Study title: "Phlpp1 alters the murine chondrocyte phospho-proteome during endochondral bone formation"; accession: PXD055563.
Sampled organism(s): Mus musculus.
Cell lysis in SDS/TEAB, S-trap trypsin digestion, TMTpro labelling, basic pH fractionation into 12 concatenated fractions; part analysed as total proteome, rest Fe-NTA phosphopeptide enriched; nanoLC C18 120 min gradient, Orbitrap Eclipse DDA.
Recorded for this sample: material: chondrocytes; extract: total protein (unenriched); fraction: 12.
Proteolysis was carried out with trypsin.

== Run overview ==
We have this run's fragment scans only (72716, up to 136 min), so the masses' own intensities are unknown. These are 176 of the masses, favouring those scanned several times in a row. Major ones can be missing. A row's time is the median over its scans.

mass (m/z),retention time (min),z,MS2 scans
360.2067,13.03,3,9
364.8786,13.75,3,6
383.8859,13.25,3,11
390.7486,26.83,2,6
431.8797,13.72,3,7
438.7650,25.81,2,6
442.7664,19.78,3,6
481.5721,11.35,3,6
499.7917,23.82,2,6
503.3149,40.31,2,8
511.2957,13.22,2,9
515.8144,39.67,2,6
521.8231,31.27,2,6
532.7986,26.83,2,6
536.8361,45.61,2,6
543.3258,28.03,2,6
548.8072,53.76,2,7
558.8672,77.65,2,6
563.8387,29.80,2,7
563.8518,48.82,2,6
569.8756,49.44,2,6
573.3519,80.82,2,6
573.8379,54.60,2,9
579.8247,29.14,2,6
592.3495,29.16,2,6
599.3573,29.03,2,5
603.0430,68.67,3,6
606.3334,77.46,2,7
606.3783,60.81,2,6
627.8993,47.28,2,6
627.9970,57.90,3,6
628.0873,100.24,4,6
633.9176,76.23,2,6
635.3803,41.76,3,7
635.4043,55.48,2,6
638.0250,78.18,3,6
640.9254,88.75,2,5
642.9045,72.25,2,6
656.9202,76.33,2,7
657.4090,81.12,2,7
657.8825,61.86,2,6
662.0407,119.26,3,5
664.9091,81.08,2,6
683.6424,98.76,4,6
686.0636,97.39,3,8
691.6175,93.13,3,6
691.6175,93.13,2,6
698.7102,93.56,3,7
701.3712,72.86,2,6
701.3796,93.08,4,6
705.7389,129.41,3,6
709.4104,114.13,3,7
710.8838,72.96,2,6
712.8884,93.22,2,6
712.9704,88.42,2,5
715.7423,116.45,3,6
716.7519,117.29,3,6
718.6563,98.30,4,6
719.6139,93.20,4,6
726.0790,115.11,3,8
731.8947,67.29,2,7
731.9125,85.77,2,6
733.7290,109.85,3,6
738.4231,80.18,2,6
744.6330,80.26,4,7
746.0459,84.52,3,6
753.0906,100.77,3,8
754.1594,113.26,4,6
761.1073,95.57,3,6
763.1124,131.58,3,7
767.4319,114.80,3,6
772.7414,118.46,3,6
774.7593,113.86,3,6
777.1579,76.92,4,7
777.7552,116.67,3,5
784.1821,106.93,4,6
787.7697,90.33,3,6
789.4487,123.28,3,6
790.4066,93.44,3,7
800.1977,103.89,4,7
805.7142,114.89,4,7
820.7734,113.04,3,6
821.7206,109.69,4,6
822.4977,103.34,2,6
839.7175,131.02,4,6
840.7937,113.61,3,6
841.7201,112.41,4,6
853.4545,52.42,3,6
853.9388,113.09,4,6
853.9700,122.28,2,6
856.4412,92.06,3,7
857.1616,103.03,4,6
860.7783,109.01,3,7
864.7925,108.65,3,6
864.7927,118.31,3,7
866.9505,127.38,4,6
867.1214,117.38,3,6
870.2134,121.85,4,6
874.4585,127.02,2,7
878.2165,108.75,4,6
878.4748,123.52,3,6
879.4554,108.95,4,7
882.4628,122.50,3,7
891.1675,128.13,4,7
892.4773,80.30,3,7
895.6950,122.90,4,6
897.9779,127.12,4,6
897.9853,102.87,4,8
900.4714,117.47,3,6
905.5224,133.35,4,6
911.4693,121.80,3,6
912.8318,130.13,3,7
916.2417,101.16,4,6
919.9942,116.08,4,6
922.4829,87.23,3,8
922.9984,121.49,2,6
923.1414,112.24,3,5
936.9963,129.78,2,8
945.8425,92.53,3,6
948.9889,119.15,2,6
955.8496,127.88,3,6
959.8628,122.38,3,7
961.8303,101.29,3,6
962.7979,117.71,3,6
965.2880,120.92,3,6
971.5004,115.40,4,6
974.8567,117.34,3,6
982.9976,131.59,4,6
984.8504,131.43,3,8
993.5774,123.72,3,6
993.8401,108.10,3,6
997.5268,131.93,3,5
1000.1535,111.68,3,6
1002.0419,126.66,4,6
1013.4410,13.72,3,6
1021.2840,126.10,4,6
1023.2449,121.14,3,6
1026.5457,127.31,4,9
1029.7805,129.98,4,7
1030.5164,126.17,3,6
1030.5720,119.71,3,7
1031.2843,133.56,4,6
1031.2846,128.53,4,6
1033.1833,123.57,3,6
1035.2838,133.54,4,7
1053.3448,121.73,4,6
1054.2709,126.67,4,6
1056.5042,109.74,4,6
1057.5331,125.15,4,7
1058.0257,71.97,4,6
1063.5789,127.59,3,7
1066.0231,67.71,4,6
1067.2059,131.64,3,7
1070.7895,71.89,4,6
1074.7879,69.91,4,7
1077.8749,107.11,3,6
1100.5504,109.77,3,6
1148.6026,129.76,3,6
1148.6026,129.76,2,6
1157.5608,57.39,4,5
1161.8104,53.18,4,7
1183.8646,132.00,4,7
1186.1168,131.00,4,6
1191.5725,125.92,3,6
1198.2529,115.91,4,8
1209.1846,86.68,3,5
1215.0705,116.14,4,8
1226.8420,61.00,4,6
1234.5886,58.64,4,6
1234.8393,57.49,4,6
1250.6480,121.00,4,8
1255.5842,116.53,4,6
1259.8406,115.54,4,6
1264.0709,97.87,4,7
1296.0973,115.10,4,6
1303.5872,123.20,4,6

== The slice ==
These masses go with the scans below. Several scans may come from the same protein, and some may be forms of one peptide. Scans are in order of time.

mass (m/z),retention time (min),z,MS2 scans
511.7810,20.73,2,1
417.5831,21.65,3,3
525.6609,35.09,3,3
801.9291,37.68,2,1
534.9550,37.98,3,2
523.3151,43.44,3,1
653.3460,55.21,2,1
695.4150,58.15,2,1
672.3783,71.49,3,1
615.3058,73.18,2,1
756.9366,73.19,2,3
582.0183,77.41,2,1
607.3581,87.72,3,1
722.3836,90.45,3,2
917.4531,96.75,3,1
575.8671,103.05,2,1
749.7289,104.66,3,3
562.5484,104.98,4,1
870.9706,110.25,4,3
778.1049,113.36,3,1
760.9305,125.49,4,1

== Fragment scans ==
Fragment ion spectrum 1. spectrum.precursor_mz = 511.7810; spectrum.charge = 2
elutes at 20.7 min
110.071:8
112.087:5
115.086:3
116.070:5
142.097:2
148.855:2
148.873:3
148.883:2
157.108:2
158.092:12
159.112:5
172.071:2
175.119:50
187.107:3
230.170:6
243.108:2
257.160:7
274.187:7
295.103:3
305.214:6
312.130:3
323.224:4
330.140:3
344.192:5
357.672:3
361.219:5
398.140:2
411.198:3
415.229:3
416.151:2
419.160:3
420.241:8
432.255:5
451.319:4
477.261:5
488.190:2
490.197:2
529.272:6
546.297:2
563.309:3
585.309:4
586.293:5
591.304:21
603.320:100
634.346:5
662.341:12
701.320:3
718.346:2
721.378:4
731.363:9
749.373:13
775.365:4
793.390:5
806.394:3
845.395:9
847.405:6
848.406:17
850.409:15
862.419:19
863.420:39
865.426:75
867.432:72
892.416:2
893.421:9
Peptide call: [+304.2071]-DGNASVR (prob. 99%)
Source protein: Anillin (Anln, Q8K298)
Assignments:
m/z 175.119: y1
m/z 274.187: y2
m/z 361.219: y3
m/z 432.255: y4
m/z 546.297: y5
m/z 603.320: y6
m/z 420.241: b1
m/z 477.261: b2
m/z 591.304: b3
m/z 662.341: b4
m/z 749.373: b5
m/z 157.108: y1-H2O
m/z 158.092: y1-NH3
m/z 257.160: y2-NH3
m/z 344.192: y3-NH3
m/z 415.229: y4-NH3
m/z 529.272: y5-NH3
m/z 585.309: y6-H2O
m/z 586.293: y6-NH3
m/z 731.363: b5-H2O
m/z 563.309: a3
m/z 634.346: a4
m/z 721.378: a5
m/z 159.112: int SV-CO
m/z 172.071: int GN
m/z 187.107: int SV
m/z 243.108: int GNA
m/z 330.140: int GNAS
m/z 112.087: imm(R-NH3)
m/z 305.214: whole tag

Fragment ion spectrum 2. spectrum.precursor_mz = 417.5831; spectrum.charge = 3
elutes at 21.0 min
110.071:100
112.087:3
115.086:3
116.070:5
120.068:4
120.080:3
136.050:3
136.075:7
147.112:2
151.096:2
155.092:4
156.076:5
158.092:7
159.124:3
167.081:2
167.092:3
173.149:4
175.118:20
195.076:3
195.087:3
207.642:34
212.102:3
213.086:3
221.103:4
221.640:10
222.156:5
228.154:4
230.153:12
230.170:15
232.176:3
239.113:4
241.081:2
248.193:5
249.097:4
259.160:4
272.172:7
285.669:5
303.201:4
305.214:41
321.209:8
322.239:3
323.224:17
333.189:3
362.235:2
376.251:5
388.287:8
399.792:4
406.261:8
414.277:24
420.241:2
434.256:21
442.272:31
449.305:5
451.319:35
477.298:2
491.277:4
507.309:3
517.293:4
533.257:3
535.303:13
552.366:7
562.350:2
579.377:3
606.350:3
Peptide call: not identified

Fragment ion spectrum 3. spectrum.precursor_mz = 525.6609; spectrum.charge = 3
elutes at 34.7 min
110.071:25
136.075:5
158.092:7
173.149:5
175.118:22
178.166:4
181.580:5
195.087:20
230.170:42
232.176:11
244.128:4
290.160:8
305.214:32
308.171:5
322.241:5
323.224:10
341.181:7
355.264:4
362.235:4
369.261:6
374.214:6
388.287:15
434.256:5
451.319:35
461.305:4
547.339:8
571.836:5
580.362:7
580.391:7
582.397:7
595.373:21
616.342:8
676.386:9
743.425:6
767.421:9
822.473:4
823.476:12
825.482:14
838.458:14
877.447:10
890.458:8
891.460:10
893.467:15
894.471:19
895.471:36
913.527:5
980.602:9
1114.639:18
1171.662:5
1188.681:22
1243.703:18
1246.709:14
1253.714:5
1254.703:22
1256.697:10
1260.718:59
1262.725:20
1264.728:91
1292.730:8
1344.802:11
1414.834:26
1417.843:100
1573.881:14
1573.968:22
Peptide call: [+304.2071]-K[+304.2071]AGDGSK[+304.2071] (prob. 90%)
Source protein: F-actin-capping protein subunit beta (Capzb, P47757)
Assignments:
m/z 451.319: y1
m/z 595.373: y3
m/z 767.421: y5
m/z 838.458: y6
m/z 369.261: b1 2+
m/z 980.602: b4
m/z 305.214: whole tag

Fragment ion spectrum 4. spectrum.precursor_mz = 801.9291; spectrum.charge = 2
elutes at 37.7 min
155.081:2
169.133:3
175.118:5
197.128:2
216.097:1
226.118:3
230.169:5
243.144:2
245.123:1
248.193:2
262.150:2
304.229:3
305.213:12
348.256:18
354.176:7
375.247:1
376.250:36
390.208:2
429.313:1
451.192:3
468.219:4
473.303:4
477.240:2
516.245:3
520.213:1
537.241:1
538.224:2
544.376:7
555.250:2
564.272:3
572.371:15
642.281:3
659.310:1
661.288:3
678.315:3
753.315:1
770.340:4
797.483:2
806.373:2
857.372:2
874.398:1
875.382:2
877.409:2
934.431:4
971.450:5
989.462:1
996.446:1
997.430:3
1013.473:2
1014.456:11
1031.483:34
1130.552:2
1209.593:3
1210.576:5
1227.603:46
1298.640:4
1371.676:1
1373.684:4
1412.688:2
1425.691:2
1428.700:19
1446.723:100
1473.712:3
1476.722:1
Peptide call: [+304.2071]-APVPGAQNSSQSR (prob. 99%)
Source protein: Stomatin-like protein 2, mitochondrial (Stoml2, Q99JB2)
Assignments:
m/z 175.118: y1
m/z 262.150: y2
m/z 390.208: y3
m/z 477.240: y4
m/z 564.272: y5
m/z 678.315: y6
m/z 806.373: y7
m/z 877.409: y8
m/z 934.431: y9
m/z 1031.483: y10
m/z 516.245: y10 2+
m/z 1130.552: y11
m/z 1227.603: y12
m/z 376.250: b1
m/z 473.303: b2
m/z 572.371: b3
m/z 797.483: b6
m/z 245.123: y2-NH3
m/z 661.288: y6-NH3
m/z 1013.473: y10-H2O
m/z 1014.456: y10-NH3
m/z 1209.593: y12-H2O
m/z 1210.576: y12-NH3
m/z 348.256: a1
m/z 544.376: a3
m/z 155.081: int PG
m/z 169.133: int PV-CO
m/z 197.128: int PV
m/z 216.097: int SQ
m/z 226.118: int PGA
m/z 354.176: int PGAQ
m/z 468.219: int PGAQN
m/z 555.250: int PGAQNS
m/z 305.213: whole tag

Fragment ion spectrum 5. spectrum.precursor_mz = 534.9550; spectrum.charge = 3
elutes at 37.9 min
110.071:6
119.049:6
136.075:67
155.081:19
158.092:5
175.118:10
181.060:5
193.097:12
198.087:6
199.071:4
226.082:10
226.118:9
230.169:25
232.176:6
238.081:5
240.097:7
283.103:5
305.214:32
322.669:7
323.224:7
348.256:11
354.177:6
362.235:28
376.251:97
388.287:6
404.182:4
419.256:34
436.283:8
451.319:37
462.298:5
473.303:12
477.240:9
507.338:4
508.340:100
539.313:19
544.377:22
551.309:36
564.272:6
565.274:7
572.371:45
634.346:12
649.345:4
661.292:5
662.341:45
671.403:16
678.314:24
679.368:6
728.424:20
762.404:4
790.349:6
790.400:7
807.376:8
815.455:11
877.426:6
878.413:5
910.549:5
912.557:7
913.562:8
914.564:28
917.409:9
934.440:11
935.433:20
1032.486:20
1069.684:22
The same neutral mass as scan 4, at another charge and at about the same time. Shared peaks include that scan's b1, b2, b3, y1, y4, y5, y6 and y9.
Peptide call: [+304.2071]-APVPGAQNSSQSR (prob. 99%)
Source protein: Stomatin-like protein 2, mitochondrial (Stoml2, Q99JB2)
Assignments:
m/z 175.118: y1
m/z 477.240: y4
m/z 564.272: y5
m/z 678.314: y6
m/z 934.440: y9
m/z 376.251: b1
m/z 473.303: b2
m/z 572.371: b3
m/z 158.092: y1-NH3
m/z 661.292: y6-NH3
m/z 917.409: y9-NH3
m/z 348.256: a1
m/z 544.377: a3
m/z 226.118: int PGA
m/z 354.177: int PGAQ
m/z 305.214: whole tag

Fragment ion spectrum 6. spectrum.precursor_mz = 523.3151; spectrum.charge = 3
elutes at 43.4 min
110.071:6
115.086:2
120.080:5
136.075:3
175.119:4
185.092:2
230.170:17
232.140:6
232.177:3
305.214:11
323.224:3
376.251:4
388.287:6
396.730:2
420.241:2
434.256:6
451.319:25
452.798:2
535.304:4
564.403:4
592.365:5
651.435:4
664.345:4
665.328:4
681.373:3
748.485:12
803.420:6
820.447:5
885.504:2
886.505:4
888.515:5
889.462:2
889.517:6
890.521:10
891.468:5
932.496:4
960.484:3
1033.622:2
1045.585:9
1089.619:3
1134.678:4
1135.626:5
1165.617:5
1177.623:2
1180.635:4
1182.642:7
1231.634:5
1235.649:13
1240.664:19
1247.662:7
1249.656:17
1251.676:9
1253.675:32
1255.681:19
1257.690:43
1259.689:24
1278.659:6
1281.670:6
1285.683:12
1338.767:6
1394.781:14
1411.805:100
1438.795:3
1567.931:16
Peptide call: [+304.2071]-ETERPSIK[+304.2071] (prob. 90%)
Source protein: Anillin (Anln, Q8K298)
Assignments:
m/z 451.319: y1
m/z 564.403: y2
m/z 651.435: y3
m/z 748.485: y4
m/z 452.798: y5 2+
m/z 1033.622: y6
m/z 1134.678: y7
m/z 434.256: b1
m/z 535.304: b2
m/z 664.345: b3
m/z 820.447: b4
m/z 803.420: b4-NH3
m/z 1567.931: parent
m/z 305.214: whole tag

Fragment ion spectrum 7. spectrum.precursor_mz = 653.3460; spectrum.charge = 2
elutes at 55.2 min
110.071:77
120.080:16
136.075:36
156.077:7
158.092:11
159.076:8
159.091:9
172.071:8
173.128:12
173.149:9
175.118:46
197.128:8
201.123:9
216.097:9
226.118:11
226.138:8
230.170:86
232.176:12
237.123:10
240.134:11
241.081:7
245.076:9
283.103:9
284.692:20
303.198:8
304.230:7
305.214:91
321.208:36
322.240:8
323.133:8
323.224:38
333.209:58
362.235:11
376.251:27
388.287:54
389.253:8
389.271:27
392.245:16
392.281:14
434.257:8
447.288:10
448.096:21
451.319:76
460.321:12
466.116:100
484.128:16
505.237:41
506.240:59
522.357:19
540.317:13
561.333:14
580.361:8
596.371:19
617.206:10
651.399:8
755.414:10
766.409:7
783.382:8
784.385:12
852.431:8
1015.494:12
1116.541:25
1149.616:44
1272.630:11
Peptide call: unidentified

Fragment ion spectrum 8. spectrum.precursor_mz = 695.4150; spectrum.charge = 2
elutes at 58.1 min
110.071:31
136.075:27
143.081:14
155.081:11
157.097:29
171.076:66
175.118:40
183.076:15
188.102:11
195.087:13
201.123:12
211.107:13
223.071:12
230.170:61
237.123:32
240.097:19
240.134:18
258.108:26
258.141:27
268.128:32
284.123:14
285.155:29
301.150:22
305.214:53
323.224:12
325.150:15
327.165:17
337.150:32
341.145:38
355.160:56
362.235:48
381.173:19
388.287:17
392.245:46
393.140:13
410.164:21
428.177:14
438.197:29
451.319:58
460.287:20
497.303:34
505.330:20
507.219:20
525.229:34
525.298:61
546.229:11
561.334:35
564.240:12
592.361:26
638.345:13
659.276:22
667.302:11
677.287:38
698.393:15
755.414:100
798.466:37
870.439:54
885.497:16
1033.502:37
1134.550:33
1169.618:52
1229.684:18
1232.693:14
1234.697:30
Peptide call: [+304.2071]-SISPSYK[+304.2071] (prob. 90%)
Source protein: Tetratricopeptide repeat domain 13 (Ttc13, A0A1L1SSC7)
Assignments:
m/z 451.319: y1
m/z 798.466: y4
m/z 885.497: y5
m/z 392.245: b1
m/z 505.330: b2
m/z 592.361: b3
m/z 136.075: imm(Y)
m/z 305.214: whole tag

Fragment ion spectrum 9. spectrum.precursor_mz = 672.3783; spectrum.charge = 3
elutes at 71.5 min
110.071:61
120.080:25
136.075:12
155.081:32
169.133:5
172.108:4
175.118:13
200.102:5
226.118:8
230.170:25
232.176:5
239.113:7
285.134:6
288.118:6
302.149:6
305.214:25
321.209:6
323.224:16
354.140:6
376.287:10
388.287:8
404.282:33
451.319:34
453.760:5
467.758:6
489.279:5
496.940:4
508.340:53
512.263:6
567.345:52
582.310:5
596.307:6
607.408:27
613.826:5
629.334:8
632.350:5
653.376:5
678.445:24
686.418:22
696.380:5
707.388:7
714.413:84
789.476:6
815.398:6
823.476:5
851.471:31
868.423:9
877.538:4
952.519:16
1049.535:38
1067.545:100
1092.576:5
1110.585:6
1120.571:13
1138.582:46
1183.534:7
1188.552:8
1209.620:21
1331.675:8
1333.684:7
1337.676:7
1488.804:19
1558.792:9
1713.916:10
Peptide call: [+304.2071]-VYFHTDAAQAVGK[+304.2071] (prob. 99%)
Source protein: Cysteine desulfurase (Nfs1, Q9Z1J3)
Assignments:
m/z 451.319: y1
m/z 508.340: y2
m/z 607.408: y3
m/z 678.445: y4
m/z 877.538: y6
m/z 404.282: b1
m/z 567.345: b2
m/z 714.413: b3
m/z 851.471: b4
m/z 952.519: b5
m/z 1067.545: b6
m/z 1138.582: b7
m/z 1209.620: b8
m/z 1337.676: b9
m/z 789.476: y5-NH3
m/z 467.758: b5-H2O 2+
m/z 1049.535: b6-H2O
m/z 1120.571: b7-H2O
m/z 596.307: b8-H2O 2+
m/z 376.287: a1
m/z 686.418: a3
m/z 823.476: a4
m/z 1110.585: a7
m/z 172.108: int AQ-CO
m/z 200.102: int AQ
m/z 239.113: int HT
m/z 285.134: int FH
m/z 288.118: int TDA
m/z 354.140: int HTD
m/z 110.071: imm(H)
m/z 120.080: imm(F)
m/z 136.075: imm(Y)
m/z 305.214: whole tag

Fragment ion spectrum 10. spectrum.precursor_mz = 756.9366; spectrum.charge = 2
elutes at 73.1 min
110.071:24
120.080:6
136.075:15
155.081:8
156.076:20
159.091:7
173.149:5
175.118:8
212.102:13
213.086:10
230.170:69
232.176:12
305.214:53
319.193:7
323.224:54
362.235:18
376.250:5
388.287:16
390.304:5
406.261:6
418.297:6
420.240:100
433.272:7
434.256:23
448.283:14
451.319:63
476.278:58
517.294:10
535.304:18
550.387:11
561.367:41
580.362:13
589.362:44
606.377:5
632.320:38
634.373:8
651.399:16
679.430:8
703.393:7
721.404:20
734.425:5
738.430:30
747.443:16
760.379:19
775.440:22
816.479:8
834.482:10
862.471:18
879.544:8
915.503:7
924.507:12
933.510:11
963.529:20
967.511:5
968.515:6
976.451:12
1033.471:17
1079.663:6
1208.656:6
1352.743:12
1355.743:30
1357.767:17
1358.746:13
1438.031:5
Peptide call: [+304.2071]-GNLWSAEK[+304.2071] (prob. 99%)
Source protein: Anillin (Anln, Q8K298)
Assignments:
m/z 451.319: y1
m/z 580.362: y2
m/z 651.399: y3
m/z 738.430: y4
m/z 924.507: y5
m/z 362.235: b1
m/z 476.278: b2
m/z 589.362: b3
m/z 775.440: b4
m/z 862.471: b5
m/z 933.510: b6
m/z 634.373: y3-NH3
m/z 721.404: y4-NH3
m/z 915.503: b6-H2O
m/z 448.283: a2
m/z 561.367: a3
m/z 747.443: a4
m/z 834.482: a5
m/z 159.091: imm(W)
m/z 305.214: whole tag

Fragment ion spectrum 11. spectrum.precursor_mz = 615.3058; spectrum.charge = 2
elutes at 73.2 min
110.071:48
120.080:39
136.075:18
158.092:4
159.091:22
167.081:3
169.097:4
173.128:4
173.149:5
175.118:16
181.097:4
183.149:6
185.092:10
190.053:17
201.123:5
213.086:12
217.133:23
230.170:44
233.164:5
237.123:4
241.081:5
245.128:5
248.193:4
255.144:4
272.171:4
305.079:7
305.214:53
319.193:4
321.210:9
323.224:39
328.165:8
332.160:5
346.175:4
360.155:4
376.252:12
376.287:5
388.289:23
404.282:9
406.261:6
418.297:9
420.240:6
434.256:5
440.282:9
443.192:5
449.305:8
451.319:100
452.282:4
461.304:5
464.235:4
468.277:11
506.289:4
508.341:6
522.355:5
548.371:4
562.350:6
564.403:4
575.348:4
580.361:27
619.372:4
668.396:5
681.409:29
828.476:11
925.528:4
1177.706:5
Peptide call: [+42.0106]-M[+15.9949]DPFTEK[+304.2071] (prob. 99%)
Source protein: Anillin (Anln, Q8K298)
Assignments:
m/z 451.319: y1
m/z 580.361: y2
m/z 681.409: y3
m/z 828.476: y4
m/z 925.528: y5
m/z 190.053: b1
m/z 305.079: b2
m/z 562.350: y2-H2O
m/z 241.081: b2-CH4SO
m/z 328.165: int PFT-H2O
m/z 346.175: int PFT
m/z 360.155: int DPF
m/z 120.080: imm(F)
m/z 305.214: whole tag

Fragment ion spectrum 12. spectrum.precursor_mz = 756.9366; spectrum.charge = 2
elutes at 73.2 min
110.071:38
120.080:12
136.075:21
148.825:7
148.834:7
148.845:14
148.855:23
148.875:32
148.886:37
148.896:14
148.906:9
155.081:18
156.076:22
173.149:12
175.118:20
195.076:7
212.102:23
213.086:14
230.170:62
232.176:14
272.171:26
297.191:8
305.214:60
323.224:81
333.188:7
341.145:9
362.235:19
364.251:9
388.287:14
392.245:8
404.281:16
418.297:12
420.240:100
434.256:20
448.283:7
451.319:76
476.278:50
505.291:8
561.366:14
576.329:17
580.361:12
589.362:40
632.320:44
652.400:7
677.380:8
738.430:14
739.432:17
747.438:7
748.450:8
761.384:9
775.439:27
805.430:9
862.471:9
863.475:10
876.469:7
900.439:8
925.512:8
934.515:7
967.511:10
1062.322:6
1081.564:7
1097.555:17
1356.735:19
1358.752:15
The same precursor as scan 10 and at about the same time. Shared peaks include scan 10's b1, b2, b3, b4, b5, y1, y2 and y4.
Peptide call: [+304.2071]-GNLWSAEK[+304.2071] (prob. 99%)
Source protein: Anillin (Anln, Q8K298)
Assignments:
m/z 451.319: y1
m/z 580.361: y2
m/z 738.430: y4
m/z 362.235: b1
m/z 476.278: b2
m/z 589.362: b3
m/z 775.439: b4
m/z 862.471: b5
m/z 448.283: a2
m/z 561.366: a3
m/z 305.214: whole tag

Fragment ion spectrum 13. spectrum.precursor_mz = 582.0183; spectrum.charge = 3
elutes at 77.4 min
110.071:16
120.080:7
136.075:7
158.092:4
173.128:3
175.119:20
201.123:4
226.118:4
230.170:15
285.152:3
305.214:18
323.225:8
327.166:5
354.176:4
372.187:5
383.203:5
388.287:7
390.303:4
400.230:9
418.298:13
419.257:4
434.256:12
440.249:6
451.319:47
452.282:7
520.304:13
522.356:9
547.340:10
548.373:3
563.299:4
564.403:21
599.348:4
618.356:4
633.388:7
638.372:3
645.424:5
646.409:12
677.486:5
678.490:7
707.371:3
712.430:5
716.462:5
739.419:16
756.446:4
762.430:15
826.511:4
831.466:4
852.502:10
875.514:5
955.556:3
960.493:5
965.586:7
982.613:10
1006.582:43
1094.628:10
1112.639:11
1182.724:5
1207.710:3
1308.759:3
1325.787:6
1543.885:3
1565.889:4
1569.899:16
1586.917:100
Peptide call: [+304.2071]-NTLELITVRPQR (prob. 99%)
Source protein: Anillin (Anln, Q8K298)
Assignments:
m/z 175.119: y1
m/z 400.230: y3
m/z 756.446: y6
m/z 982.613: y8
m/z 1325.787: y11
m/z 419.257: b1
m/z 520.304: b2
m/z 633.388: b3
m/z 762.430: b4
m/z 875.514: b5
m/z 158.092: y1-NH3
m/z 383.203: y3-NH3
m/z 638.372: y5-NH3
m/z 739.419: y6-NH3
m/z 852.502: y7-NH3
m/z 965.586: y8-NH3
m/z 1094.628: y9-NH3
m/z 1207.710: y10-NH3
m/z 1308.759: y11-NH3
m/z 712.430: b10-H2O 2+
m/z 305.214: whole tag

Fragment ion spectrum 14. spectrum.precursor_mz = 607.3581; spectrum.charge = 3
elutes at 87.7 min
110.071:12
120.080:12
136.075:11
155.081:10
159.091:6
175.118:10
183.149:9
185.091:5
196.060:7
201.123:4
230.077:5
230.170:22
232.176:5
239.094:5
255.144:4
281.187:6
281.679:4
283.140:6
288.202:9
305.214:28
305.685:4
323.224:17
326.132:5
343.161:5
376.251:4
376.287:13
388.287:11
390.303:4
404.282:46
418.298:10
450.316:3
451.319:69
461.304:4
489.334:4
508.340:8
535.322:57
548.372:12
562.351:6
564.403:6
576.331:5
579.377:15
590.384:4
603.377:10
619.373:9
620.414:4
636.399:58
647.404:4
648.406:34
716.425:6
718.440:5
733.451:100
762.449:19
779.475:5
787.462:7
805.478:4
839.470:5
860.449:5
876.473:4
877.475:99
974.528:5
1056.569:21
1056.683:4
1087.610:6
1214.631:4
Peptide call: [+304.2071]-VMLNDPLPGQK[+304.2071] (prob. 99%)
Source protein: Tetratricopeptide repeat domain 13 (Ttc13, A0A1L1SSC7)
Assignments:
m/z 451.319: y1
m/z 579.377: y2
m/z 636.399: y3
m/z 733.451: y4
m/z 404.282: b1
m/z 535.322: b2
m/z 648.406: b3
m/z 762.449: b4
m/z 877.475: b5
m/z 974.528: b6
m/z 1087.610: b7
m/z 562.351: y2-NH3
m/z 281.679: y2-NH3 2+
m/z 619.373: y3-NH3
m/z 716.425: y4-NH3
m/z 860.449: b5-NH3
m/z 376.287: a1
m/z 620.414: a3
m/z 155.081: int PG
m/z 230.077: int ND
m/z 283.140: int PGQ
m/z 343.161: int LND
m/z 305.214: whole tag

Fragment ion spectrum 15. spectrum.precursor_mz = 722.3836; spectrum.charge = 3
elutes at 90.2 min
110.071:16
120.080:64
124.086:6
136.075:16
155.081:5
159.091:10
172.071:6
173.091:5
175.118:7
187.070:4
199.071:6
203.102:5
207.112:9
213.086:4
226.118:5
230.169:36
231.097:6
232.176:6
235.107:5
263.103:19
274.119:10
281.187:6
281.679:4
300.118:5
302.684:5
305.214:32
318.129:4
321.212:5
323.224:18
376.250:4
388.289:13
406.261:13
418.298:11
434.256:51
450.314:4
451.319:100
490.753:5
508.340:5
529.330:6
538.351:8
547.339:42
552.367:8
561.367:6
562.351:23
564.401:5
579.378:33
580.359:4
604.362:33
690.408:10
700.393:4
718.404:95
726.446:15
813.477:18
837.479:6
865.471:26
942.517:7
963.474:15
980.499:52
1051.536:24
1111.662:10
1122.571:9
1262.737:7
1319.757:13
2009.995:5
Peptide call: [+304.2071]-ELGNFDAATESFQK[+304.2071] (prob. 99%)
Source protein: Tetratricopeptide repeat domain 13 (Ttc13, A0A1L1SSC7)
Assignments:
m/z 451.319: y1
m/z 579.378: y2
m/z 726.446: y3
m/z 813.477: y4
m/z 942.517: y5
m/z 434.256: b1
m/z 547.339: b2
m/z 604.362: b3
m/z 718.404: b4
m/z 865.471: b5
m/z 980.499: b6
m/z 1051.536: b7
m/z 1122.571: b8
m/z 561.367: y2-H2O
m/z 562.351: y2-NH3
m/z 281.679: y2-NH3 2+
m/z 529.330: b2-H2O
m/z 700.393: b4-H2O
m/z 963.474: b6-NH3
m/z 406.261: a1
m/z 690.408: a4
m/z 837.479: a5
m/z 155.081: int AT-H2O
m/z 172.071: int GN
m/z 173.091: int AT
m/z 187.070: int DA
m/z 203.102: int TE-CO
m/z 207.112: int SF-CO
m/z 213.086: int TE-H2O
m/z 231.097: int TE
m/z 235.107: int SF
m/z 263.103: int FD
m/z 300.118: int TES-H2O
m/z 318.129: int TES
m/z 120.080: imm(F)
m/z 305.214: whole tag

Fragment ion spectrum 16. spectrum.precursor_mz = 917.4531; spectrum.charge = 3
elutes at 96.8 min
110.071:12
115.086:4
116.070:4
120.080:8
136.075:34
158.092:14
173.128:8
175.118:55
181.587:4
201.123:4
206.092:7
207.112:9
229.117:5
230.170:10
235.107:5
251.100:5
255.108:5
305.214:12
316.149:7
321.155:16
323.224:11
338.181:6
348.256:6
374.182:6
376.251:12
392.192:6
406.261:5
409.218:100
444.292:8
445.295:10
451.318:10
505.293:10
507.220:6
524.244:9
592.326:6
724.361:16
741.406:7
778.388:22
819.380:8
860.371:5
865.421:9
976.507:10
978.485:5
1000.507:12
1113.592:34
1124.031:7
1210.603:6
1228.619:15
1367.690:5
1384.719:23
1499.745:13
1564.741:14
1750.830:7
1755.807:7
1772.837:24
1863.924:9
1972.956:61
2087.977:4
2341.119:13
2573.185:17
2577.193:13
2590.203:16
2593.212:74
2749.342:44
Peptide call: [+304.2071]-AESADSLGSEDRDLLYSIDAYR (prob. 99%)
Source protein: Anillin (Anln, Q8K298)
Assignments:
m/z 175.118: y1
m/z 338.181: y2
m/z 409.218: y3
m/z 524.244: y4
m/z 724.361: y6
m/z 1000.507: y8
m/z 1113.592: y9
m/z 1228.619: y10
m/z 1384.719: y11
m/z 1499.745: y12
m/z 1772.837: y15
m/z 1972.956: y17
m/z 2087.977: y18
m/z 376.251: b1
m/z 505.293: b2
m/z 592.326: b3
m/z 778.388: b5
m/z 865.421: b6
m/z 819.380: b13 2+
m/z 1750.830: b14
m/z 1863.924: b15
m/z 158.092: y1-NH3
m/z 321.155: y2-NH3
m/z 392.192: y3-NH3
m/z 507.220: y4-NH3
m/z 1210.603: y10-H2O
m/z 1367.690: y11-NH3
m/z 1755.807: y15-NH3
m/z 348.256: a1
m/z 173.128: int SL-CO
m/z 201.123: int SL
m/z 207.112: int AY-CO
m/z 229.117: int DL
m/z 235.107: int AY
m/z 251.100: int YS
m/z 316.149: int DSL
m/z 136.075: imm(Y)
m/z 305.214: whole tag

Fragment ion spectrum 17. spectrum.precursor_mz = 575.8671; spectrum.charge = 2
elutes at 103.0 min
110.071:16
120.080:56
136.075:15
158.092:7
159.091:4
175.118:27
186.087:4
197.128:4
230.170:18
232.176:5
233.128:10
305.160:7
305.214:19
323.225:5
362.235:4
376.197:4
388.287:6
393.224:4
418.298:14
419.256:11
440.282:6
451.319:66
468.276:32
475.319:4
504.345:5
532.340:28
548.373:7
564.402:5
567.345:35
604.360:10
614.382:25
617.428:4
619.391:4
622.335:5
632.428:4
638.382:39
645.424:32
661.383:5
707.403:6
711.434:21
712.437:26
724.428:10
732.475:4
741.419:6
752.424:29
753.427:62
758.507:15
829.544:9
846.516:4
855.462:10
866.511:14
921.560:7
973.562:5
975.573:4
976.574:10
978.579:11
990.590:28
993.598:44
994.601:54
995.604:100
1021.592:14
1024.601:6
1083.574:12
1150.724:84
Peptide call: [+304.2071]-NLLLAFR (prob. 99%)
Source protein: MMS19 nucleotide excision repair protein homolog (Mms19, Q9D071)
Assignments:
m/z 175.118: y1
m/z 393.224: y3
m/z 619.391: y5
m/z 732.475: y6
m/z 419.256: b1
m/z 532.340: b2
m/z 645.424: b3
m/z 758.507: b4
m/z 829.544: b5
m/z 158.092: y1-NH3
m/z 305.160: y2-NH3
m/z 376.197: y3-NH3
m/z 504.345: a2
m/z 617.428: a3
m/z 1150.724: parent
m/z 120.080: imm(F)
m/z 305.214: whole tag

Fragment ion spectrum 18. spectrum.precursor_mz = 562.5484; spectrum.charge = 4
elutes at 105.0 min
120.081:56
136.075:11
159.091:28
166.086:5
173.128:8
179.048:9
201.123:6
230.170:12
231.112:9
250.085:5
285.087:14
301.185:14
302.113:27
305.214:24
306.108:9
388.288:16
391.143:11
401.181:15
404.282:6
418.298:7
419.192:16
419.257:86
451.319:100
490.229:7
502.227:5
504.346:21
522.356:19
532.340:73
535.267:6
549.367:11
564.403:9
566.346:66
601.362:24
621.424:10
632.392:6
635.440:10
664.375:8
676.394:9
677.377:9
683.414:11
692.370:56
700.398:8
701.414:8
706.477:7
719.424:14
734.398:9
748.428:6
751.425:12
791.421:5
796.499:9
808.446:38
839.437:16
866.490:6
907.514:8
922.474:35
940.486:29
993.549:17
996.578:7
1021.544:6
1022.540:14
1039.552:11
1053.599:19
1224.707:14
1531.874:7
Peptide call: [+304.2071]-NIC[+57.0215]FTVWDVGGQDK[+304.2071] (prob. 99%)
Source protein: ADP-ribosylation factor 4 (Arf4, P61750) (or a close relative)
Assignments:
m/z 451.319: y1
m/z 566.346: y2
m/z 751.425: y4
m/z 808.446: y5
m/z 907.514: y6
m/z 1022.540: y7
m/z 419.257: b1
m/z 532.340: b2
m/z 692.370: b3
m/z 839.437: b4
m/z 940.486: b5
m/z 1039.552: b6
m/z 676.394: y3-H2O
m/z 677.377: y3-NH3
m/z 734.398: y4-NH3
m/z 791.421: y5-NH3
m/z 922.474: b5-H2O
m/z 1021.544: b6-H2O
m/z 504.346: a2
m/z 664.375: a3
m/z 173.128: int TV-CO
m/z 201.123: int TV
m/z 302.113: int WD
m/z 401.181: int VWD
m/z 502.227: int TVWD
m/z 120.081: imm(F)
m/z 159.091: imm(W)
m/z 305.214: whole tag

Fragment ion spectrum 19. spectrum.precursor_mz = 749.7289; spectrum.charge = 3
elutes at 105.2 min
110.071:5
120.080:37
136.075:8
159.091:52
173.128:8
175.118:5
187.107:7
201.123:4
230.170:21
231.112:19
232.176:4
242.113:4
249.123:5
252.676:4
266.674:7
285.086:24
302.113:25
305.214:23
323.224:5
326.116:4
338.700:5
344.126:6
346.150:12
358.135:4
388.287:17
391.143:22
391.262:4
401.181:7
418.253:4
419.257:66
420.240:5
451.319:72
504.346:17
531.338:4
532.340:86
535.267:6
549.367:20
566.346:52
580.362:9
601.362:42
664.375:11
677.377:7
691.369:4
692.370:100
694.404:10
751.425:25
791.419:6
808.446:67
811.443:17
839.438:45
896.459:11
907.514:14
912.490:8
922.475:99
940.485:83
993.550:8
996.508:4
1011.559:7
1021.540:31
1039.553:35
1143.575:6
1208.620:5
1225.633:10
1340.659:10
The same neutral mass as scan 18, at another charge and at about the same time. Recurring here: scan 18's b4, b5, b6, y1, y2, y4, y5 and y6.
Peptide call: [+304.2071]-NIC[+57.0215]FTVWDVGGQDK[+304.2071] (prob. 99%)
Source protein: ADP-ribosylation factor 4 (Arf4, P61750) (or a close relative)
Assignments:
m/z 451.319: y1
m/z 566.346: y2
m/z 694.404: y3
m/z 751.425: y4
m/z 808.446: y5
m/z 907.514: y6
m/z 1208.620: y8
m/z 419.257: b1
m/z 532.340: b2
m/z 692.370: b3
m/z 839.438: b4
m/z 940.485: b5
m/z 1039.553: b6
m/z 1225.633: b7
m/z 1340.659: b8
m/z 677.377: y3-NH3
m/z 338.700: y3-H2O 2+
m/z 791.419: y5-NH3
m/z 922.475: b5-H2O
m/z 1021.540: b6-H2O
m/z 391.262: a1
m/z 504.346: a2
m/z 664.375: a3
m/z 811.443: a4
m/z 912.490: a5
m/z 1011.559: a6
m/z 173.128: int TV-CO
m/z 201.123: int TV
m/z 231.112: int FT-H2O
m/z 249.123: int FT
m/z 302.113: int WD
m/z 358.135: int GGQD
m/z 401.181: int VWD
m/z 120.080: imm(F)
m/z 159.091: imm(W)
m/z 305.214: whole tag

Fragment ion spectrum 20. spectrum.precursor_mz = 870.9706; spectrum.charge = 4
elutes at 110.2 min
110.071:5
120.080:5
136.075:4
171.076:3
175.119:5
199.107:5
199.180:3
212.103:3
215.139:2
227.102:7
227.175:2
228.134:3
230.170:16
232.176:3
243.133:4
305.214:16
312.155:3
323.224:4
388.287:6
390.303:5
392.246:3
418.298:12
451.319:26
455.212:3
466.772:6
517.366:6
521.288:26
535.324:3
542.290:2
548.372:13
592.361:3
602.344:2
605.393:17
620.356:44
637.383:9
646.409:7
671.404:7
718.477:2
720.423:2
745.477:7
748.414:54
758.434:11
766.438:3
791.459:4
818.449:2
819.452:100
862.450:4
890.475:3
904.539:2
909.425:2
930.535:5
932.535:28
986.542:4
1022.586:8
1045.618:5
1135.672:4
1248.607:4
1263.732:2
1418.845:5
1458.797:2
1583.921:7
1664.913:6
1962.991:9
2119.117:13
Peptide call: [+304.2071]-SEVQAIIESTPELDMDK[+304.2071]DLSGYK[+304.2071] (prob. 99%)
Source protein: C-Jun-amino-terminal kinase-interacting protein 4 (Spag9, Q58A65)
Assignments:
m/z 451.319: y1
m/z 671.404: y3
m/z 758.434: y4
m/z 986.542: y6
m/z 1418.845: y7
m/z 1664.913: y9
m/z 890.475: y10 2+
m/z 2119.117: y13
m/z 392.246: b1
m/z 521.288: b2
m/z 620.356: b3
m/z 748.414: b4
m/z 819.452: b5
m/z 932.535: b6
m/z 1045.618: b7
m/z 602.344: b3-H2O
m/z 592.361: a3
m/z 720.423: a4
m/z 791.459: a5
m/z 904.539: a6
m/z 199.107: int TP
m/z 199.180: int II-CO
m/z 215.139: int IE-CO
m/z 227.102: int PE
m/z 227.175: int II
m/z 228.134: int VQ
m/z 243.133: int IE
m/z 455.212: int PELD
m/z 136.075: imm(Y)
m/z 305.214: whole tag

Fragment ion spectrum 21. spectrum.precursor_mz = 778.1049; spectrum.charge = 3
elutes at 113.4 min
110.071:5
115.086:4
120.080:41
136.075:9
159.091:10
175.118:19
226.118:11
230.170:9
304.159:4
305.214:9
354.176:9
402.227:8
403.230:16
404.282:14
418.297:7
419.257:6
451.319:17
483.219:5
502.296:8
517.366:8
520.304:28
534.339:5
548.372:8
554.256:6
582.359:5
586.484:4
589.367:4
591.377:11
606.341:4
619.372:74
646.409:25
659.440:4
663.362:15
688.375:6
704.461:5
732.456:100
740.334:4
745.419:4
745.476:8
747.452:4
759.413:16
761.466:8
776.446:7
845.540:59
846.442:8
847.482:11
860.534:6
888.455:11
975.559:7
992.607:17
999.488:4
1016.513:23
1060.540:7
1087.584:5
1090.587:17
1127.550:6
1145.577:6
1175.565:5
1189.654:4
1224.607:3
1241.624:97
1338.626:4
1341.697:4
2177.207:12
Peptide call: [+304.2071]-NTVILFVPQQEAWVVER (prob. 99%)
Source protein: Stomatin-like protein 2, mitochondrial (Stoml2, Q99JB2)
Assignments:
m/z 175.118: y1
m/z 304.159: y2
m/z 403.230: y3
m/z 502.296: y4
m/z 688.375: y5
m/z 759.413: y6
m/z 888.455: y7
m/z 1016.513: y8
m/z 1241.624: y10
m/z 419.257: b1
m/z 520.304: b2
m/z 619.372: b3
m/z 732.456: b4
m/z 845.540: b5
m/z 992.607: b6
m/z 999.488: y8-NH3
m/z 1127.550: y9-NH3
m/z 1224.607: y10-NH3
m/z 591.377: a3
m/z 704.461: a4
m/z 226.118: int PQ
m/z 354.176: int PQQ
m/z 483.219: int PQQE
m/z 554.256: int PQQEA
m/z 740.334: int PQQEAW
m/z 120.080: imm(F)
m/z 159.091: imm(W)
m/z 305.214: whole tag

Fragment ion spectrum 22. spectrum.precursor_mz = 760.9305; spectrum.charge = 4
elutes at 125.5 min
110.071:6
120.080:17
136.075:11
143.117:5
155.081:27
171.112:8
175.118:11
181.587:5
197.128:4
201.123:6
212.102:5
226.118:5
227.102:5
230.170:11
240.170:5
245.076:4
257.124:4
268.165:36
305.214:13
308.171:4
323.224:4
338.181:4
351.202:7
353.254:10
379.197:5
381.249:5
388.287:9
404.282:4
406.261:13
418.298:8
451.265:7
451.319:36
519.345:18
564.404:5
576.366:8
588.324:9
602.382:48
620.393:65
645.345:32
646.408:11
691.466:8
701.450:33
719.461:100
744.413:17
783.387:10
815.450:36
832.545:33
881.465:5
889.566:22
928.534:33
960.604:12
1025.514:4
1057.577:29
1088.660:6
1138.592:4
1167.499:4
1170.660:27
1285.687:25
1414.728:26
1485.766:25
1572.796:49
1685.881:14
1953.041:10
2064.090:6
Peptide call: [+304.2071]-TLTVLGAQPGLLSAEDLELAVGHLYR (prob. 99%)
Source protein: MMS19 nucleotide excision repair protein homolog (Mms19, Q9D071)
Assignments:
m/z 175.118: y1
m/z 338.181: y2
m/z 451.265: y3
m/z 588.324: y4
m/z 645.345: y5
m/z 744.413: y6
m/z 815.450: y7
m/z 928.534: y8
m/z 1057.577: y9
m/z 1170.660: y10
m/z 1285.687: y11
m/z 1414.728: y12
m/z 1485.766: y13
m/z 1572.796: y14
m/z 1685.881: y15
m/z 1953.041: y18
m/z 406.261: b1
m/z 519.345: b2
m/z 620.393: b3
m/z 719.461: b4
m/z 832.545: b5
m/z 889.566: b6
m/z 960.604: b7
m/z 1088.660: b8
m/z 602.382: b3-H2O
m/z 701.450: b4-H2O
m/z 691.466: a4
m/z 143.117: int LG-CO
m/z 155.081: int PG
m/z 171.112: int LG
m/z 201.123: int TV
m/z 226.118: int QP
m/z 245.076: int ED
m/z 257.124: int GAQ
m/z 268.165: int PGL
m/z 308.171: int GHL
m/z 381.249: int PGLL
m/z 110.071: imm(H)
m/z 136.075: imm(Y)
m/z 305.214: whole tag

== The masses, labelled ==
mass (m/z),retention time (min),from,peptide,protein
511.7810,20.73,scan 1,[+304.2071]-DGNASVR,Anln
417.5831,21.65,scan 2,unassigned,-
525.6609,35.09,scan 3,[+304.2071]-K[+304.2071]AGDGSK[+304.2071],Capzb
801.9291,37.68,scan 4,[+304.2071]-APVPGAQNSSQSR,Stoml2
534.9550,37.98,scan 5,[+304.2071]-APVPGAQNSSQSR,Stoml2
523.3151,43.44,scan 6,[+304.2071]-ETERPSIK[+304.2071],Anln
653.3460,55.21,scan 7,unassigned,-
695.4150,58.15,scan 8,[+304.2071]-SISPSYK[+304.2071],Ttc13
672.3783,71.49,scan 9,[+304.2071]-VYFHTDAAQAVGK[+304.2071],Nfs1
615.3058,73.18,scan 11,[+42.0106]-M[+15.9949]DPFTEK[+304.2071],Anln
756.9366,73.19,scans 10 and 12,[+304.2071]-GNLWSAEK[+304.2071],Anln
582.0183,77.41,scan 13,[+304.2071]-NTLELITVRPQR,Anln
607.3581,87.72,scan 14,[+304.2071]-VMLNDPLPGQK[+304.2071],Ttc13
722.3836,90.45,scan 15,[+304.2071]-ELGNFDAATESFQK[+304.2071],Ttc13
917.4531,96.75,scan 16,[+304.2071]-AESADSLGSEDRDLLYSIDAYR,Anln
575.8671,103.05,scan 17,[+304.2071]-NLLLAFR,Mms19
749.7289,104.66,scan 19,[+304.2071]-NIC[+57.0215]FTVWDVGGQDK[+304.2071],Arf4 (or a close relative)
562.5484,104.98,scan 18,[+304.2071]-NIC[+57.0215]FTVWDVGGQDK[+304.2071],Arf4 (or a close relative)
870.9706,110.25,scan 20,[+304.2071]-SEVQAIIESTPELDMDK[+304.2071]DLSGYK[+304.2071],Spag9
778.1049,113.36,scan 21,[+304.2071]-NTVILFVPQQEAWVVER,Stoml2
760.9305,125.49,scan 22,[+304.2071]-TLTVLGAQPGLLSAEDLELAVGHLYR,Mms19

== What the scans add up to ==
- Scans 1, 6, 10, 11, 12, 13 and 16: 6 peptides of Anillin (Anln, Q8K298). These scans cover residues 1-7, 262-268, 440-447, 651-672, 678-685 and 1051-1062 of its 1121 residues.
- Scans 4, 5 and 21: 2 peptides of Stomatin-like protein 2, mitochondrial (Stoml2, Q99JB2). These scans cover residues 35-51 and 322-334 of its 353 residues.
- Scans 8, 14 and 15: 3 peptides of Tetratricopeptide repeat domain 13 (Ttc13, A0A1L1SSC7). These scans cover residues 314-327, 396-406 and 807-813 of its 844 residues.
- Scans 17 and 22: 2 peptides of MMS19 nucleotide excision repair protein homolog (Mms19, Q9D071). These scans cover residues 190-196 and 467-492 of its 1031 residues.